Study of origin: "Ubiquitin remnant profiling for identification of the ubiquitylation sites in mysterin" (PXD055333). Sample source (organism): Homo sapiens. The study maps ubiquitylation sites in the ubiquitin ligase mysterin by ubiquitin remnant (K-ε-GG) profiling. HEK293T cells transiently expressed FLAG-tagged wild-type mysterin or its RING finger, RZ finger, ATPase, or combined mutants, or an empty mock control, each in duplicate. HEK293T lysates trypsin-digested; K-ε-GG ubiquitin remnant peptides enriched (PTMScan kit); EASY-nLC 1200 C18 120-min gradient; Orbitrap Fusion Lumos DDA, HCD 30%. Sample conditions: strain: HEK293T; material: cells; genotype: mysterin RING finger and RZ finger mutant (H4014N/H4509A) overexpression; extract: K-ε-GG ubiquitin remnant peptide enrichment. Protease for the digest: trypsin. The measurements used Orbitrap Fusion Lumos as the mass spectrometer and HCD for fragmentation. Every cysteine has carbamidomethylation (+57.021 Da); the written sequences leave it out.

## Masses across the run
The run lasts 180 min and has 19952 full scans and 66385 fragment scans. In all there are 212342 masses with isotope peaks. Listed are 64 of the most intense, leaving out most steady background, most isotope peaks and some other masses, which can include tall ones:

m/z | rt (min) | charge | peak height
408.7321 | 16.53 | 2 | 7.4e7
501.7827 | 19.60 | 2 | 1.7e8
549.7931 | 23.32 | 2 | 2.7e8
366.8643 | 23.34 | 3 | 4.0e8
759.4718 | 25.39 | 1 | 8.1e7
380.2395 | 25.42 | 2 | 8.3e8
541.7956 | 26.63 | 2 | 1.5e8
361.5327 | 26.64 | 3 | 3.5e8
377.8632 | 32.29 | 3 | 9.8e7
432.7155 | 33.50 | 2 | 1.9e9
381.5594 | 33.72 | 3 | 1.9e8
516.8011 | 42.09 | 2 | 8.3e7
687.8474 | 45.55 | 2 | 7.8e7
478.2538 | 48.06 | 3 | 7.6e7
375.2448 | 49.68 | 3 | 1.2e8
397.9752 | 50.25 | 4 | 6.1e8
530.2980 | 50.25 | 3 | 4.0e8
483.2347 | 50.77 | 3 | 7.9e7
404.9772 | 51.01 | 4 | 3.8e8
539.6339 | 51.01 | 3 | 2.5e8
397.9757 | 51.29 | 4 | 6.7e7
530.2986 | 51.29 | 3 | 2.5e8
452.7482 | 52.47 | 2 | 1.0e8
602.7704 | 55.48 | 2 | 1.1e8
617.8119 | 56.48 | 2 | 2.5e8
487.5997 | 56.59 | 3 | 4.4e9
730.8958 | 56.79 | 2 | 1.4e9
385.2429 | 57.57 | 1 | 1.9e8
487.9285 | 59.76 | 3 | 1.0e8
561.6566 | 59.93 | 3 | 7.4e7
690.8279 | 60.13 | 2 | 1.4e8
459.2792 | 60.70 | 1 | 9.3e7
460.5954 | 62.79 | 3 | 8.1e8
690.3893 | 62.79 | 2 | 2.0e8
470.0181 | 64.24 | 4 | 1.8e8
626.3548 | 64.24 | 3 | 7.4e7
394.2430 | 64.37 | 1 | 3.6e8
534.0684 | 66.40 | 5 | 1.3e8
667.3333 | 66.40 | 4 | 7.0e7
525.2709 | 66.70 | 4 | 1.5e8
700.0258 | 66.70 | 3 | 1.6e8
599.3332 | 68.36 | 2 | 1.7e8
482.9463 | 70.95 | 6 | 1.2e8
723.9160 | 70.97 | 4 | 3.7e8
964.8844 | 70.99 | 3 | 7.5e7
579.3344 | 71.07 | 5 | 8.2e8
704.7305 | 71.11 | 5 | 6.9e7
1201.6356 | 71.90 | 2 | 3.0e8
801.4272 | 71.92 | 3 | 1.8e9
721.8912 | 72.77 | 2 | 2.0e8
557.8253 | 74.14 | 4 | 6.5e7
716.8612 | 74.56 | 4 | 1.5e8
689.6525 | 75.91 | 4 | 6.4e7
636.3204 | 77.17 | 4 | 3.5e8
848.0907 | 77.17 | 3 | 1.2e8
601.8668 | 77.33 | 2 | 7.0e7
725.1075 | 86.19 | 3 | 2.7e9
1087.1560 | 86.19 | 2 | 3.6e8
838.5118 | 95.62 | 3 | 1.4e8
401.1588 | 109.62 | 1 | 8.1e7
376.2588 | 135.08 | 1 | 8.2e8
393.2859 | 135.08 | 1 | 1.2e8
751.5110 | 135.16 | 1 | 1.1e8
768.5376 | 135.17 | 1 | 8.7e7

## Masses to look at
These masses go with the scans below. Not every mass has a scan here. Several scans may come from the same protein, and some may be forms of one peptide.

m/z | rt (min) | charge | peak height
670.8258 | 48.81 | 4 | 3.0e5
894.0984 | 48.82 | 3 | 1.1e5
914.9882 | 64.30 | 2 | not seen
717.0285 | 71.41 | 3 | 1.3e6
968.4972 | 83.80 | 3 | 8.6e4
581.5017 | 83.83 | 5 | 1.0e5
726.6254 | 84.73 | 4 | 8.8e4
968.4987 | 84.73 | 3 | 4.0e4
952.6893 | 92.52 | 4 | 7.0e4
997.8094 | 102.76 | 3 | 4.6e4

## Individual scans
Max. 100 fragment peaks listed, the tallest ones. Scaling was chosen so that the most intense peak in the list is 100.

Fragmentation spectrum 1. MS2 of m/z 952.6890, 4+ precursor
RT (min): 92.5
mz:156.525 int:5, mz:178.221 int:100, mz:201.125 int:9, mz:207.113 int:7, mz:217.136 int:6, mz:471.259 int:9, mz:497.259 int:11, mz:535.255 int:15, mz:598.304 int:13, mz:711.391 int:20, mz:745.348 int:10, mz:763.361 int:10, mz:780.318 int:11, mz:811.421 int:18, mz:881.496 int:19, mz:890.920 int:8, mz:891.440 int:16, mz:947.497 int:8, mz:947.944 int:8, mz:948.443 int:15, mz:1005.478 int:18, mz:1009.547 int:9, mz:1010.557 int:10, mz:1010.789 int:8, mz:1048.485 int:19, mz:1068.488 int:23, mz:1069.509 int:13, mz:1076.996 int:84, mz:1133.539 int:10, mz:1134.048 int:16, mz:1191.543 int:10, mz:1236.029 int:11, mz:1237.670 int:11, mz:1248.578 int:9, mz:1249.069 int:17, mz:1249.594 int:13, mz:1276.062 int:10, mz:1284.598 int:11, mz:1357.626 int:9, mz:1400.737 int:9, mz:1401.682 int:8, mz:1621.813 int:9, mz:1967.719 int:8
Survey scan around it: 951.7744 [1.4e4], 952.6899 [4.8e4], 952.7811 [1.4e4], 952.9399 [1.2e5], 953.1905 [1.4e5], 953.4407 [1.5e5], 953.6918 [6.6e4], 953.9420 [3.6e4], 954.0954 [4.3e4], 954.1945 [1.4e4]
Annotated peaks: a2 = 201.125, b3 = 471.259, y4 = 497.259, K(gg)YE internal = 535.255, y5 = 598.304, y6 = 711.391, b5-H2O = 745.348, b5 = 763.361, y8 = 881.496, y15^2+ = 890.920, y16^2+ = 947.944, precursor-NH3^4+ = 948.443, y9 = 1009.547, y9 isotope = 1010.557, y18^2+ = 1048.485, y19-NH3^2+ = 1068.488, y19^2+ = 1076.996, y20^2+ = 1133.539, y20^2+ isotope = 1134.048, y11 = 1237.670, y22^2+ = 1248.578, y22^2+ isotope = 1249.069, y24^2+ = 1357.626, y12 = 1400.737
Proposed peptide: EVK(gg)YEPFSFADDIGSNNCGYYDLQAVLTHQGR
Estimated confidence: high

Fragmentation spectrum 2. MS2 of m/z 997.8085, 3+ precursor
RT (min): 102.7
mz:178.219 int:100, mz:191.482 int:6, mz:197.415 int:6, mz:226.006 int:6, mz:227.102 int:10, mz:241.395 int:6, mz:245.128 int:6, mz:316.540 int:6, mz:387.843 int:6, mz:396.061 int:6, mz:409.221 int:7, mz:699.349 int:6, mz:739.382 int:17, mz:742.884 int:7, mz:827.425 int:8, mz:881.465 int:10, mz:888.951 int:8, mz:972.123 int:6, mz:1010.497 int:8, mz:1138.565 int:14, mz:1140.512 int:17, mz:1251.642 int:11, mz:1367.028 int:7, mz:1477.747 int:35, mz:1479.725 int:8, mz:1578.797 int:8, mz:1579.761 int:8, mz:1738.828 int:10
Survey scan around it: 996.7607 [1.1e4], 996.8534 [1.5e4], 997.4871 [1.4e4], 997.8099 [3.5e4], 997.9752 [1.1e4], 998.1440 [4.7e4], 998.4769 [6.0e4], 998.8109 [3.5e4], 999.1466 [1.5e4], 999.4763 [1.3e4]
Annotated peaks: PE internal = 227.102, b2 = 245.128, y3 = 409.221, b6-H2O = 699.349, y11^2+ = 739.382, y6 = 881.465, y8 = 1138.565, b9 = 1140.512, y9 = 1251.642, y11 = 1477.747, y12 = 1578.797, y13 = 1738.828
Proposed peptide: FPLMLDMYELCTPELQEK(gg)MVSFR
Estimated confidence: fairly high

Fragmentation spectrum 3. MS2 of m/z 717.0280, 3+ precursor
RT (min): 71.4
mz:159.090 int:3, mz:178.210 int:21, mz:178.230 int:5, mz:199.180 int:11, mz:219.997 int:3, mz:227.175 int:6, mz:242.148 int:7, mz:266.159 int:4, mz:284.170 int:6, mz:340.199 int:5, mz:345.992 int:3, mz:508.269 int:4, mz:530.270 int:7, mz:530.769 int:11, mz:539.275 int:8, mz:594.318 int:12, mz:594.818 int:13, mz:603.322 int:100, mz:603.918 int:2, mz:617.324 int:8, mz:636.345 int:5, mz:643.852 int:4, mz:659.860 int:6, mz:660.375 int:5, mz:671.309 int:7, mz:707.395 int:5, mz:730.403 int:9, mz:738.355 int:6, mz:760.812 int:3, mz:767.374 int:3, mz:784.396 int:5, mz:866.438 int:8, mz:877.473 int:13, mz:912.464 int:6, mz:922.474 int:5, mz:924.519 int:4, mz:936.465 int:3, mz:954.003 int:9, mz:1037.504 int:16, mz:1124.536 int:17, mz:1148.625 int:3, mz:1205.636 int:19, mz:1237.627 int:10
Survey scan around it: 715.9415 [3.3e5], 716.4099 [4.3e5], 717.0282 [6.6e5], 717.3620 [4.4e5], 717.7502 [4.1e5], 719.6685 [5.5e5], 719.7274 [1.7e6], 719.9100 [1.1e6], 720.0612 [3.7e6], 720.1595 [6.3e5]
Annotated peaks: y5 = 617.324, b5 = 671.309, y6 = 730.403, b6-NH3 = 767.374, b6 = 784.396, y7 = 877.473, b7 = 912.464, y8 = 1037.504, y9 = 1124.536, y10 = 1237.627
Proposed peptide: GK(gg)ENQLQLSCFINQEVK
Estimated confidence: high

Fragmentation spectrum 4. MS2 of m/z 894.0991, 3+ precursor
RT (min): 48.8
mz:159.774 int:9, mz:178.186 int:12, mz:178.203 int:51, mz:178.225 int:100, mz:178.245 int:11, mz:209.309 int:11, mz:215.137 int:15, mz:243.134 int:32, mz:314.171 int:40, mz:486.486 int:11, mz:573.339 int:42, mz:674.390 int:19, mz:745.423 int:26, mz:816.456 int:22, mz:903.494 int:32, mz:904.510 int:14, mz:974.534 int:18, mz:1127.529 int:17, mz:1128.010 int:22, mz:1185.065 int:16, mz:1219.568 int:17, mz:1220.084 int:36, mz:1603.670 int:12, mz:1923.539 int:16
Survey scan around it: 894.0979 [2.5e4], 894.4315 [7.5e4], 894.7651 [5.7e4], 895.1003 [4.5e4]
Annotated peaks: a2 = 215.137, b2 = 243.134, b3 = 314.171, y4 = 573.339, y5 = 674.390, y6 = 745.423, y7 = 816.456, y8 = 903.494, y9 = 974.534, y21^2+ = 1127.529, y23^2+ = 1219.568
Proposed peptide: LEAIEDDSVKETDSSSASAATPSK(gg)K
Estimated confidence: fairly high

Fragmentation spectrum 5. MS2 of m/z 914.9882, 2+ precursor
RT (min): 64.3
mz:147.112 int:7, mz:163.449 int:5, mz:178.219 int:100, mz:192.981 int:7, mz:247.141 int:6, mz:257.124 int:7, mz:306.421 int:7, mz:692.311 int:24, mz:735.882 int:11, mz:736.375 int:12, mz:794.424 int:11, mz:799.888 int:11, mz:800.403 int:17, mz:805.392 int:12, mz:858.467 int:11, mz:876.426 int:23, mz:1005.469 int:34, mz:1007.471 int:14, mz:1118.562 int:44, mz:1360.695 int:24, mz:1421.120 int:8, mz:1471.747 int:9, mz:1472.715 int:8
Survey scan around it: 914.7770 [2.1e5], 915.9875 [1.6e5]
Annotated peaks: y1 = 147.112, QQ internal = 257.124, y6 = 692.311, y12-H2O^2+ = 735.882, y12-NH3^2+ = 736.375, y13-NH3^2+ = 800.403, y7 = 805.392, y8 = 876.426, y9 = 1005.469, y10 = 1118.562, y11 = 1360.695, y12-NH3 = 1471.747
Proposed peptide: VLQQK(gg)LEAIEDDSVK
Estimated confidence: high

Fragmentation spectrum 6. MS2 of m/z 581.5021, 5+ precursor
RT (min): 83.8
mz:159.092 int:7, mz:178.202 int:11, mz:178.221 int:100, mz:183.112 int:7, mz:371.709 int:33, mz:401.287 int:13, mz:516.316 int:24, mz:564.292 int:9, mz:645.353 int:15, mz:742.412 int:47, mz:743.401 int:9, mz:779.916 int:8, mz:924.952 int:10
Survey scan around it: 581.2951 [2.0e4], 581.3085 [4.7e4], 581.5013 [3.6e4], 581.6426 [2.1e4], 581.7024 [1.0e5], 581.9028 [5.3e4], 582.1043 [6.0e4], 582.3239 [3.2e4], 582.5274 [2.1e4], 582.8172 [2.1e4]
Annotated peaks: Imm-W = 159.092, y6^2+ = 371.709, y3 = 401.287, y4 = 516.316, y5 = 645.353, y6 = 742.412, b14^2+ = 924.952
Proposed peptide: K(gg)QDEWIKFDDDKVSIVTPEDILR
Estimated confidence: very low
Runners-up: KQDEWIK(gg)FDDDKVSIVTPEDILR (very low); KQDEWIKFDDDK(gg)VSIVTPEDILR (very low)
The peaks do not settle the modification site.

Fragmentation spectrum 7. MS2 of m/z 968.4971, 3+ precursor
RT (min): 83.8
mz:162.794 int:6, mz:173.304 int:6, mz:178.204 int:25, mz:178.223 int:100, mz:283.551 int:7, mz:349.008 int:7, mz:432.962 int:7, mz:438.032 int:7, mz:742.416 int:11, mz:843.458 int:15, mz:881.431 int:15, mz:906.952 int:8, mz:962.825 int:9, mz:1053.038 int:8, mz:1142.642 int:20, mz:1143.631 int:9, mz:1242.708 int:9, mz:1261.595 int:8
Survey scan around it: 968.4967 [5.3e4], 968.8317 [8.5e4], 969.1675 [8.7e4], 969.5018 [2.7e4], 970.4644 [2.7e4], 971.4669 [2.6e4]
Annotated peaks: y6 = 742.416, y7 = 843.458, b13^2+ = 881.431, precursor-NH3^3+ = 962.825, y10 = 1142.642
Proposed peptide: K(gg)QDEWIKFDDDKVSIVTPEDILR
Estimated confidence: very low
Runners-up: KQDEWIKFDDDK(gg)VSIVTPEDILR (very low); KQDEWIK(gg)FDDDKVSIVTPEDILR (very low)
The peaks do not settle the modification site.

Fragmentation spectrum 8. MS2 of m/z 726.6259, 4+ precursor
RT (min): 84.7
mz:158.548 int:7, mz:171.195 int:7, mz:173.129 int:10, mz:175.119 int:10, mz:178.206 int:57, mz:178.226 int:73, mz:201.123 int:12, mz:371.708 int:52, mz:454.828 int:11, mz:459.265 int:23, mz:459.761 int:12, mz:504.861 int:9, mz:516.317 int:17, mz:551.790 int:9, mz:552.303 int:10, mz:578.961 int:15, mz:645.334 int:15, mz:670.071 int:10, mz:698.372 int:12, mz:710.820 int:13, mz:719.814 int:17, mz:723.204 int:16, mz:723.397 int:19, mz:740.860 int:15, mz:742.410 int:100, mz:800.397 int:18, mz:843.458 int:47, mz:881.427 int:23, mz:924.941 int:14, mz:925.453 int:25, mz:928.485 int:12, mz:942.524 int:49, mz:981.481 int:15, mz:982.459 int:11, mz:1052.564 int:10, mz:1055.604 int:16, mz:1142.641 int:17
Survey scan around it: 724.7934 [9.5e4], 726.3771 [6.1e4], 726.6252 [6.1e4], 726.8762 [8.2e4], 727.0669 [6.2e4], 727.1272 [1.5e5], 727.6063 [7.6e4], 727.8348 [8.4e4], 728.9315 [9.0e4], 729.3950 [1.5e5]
Annotated peaks: SI-CO internal = 173.129, y1 = 175.119, SI internal = 201.123, y6^2+ = 371.708, y4 = 516.317, b11^2+ = 710.820, y6 = 742.410, b6 = 800.397, y7 = 843.458, b13^2+ = 881.427, b14^2+ = 924.941, b7 = 928.485, y8 = 942.524, b15^2+ = 981.481, y9 = 1055.604, y10 = 1142.641
Proposed peptide: KQDEWIKFDDDK(gg)VSIVTPEDILR
Estimated confidence: fairly high

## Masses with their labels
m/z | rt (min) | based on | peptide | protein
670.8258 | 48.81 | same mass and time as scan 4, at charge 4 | LEAIEDDSVKETDSSSASAATPSK(gg)K | USP14
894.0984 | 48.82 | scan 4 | LEAIEDDSVKETDSSSASAATPSK(gg)K | USP14
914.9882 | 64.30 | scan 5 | VLQQK(gg)LEAIEDDSVK | USP14
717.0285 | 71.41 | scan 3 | GK(gg)ENQLQLSCFINQEVK | USP14
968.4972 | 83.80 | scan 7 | K(gg)QDEWIKFDDDKVSIVTPEDILR (only a guess) | USP14, if the peptide is right
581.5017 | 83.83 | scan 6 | K(gg)QDEWIKFDDDKVSIVTPEDILR (only a guess) | USP14, if the peptide is right
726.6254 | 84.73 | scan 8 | KQDEWIKFDDDK(gg)VSIVTPEDILR | USP14
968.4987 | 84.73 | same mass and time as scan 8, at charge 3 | KQDEWIKFDDDK(gg)VSIVTPEDILR | USP14
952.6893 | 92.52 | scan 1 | EVK(gg)YEPFSFADDIGSNNCGYYDLQAVLTHQGR | USP14
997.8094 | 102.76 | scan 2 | FPLMLDMYELCTPELQEK(gg)MVSFR | USP14

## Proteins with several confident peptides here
- Scans 1, 2, 3, 4, 5 and 8: 6 peptides of Ubiquitin carboxyl-terminal hydrolase 14 (USP14, P54578). These scans cover residues 210-239, 268-284, 349-371, 398-429 and 443-465 of its 494 residues. Scans 6 and 7 may belong here too.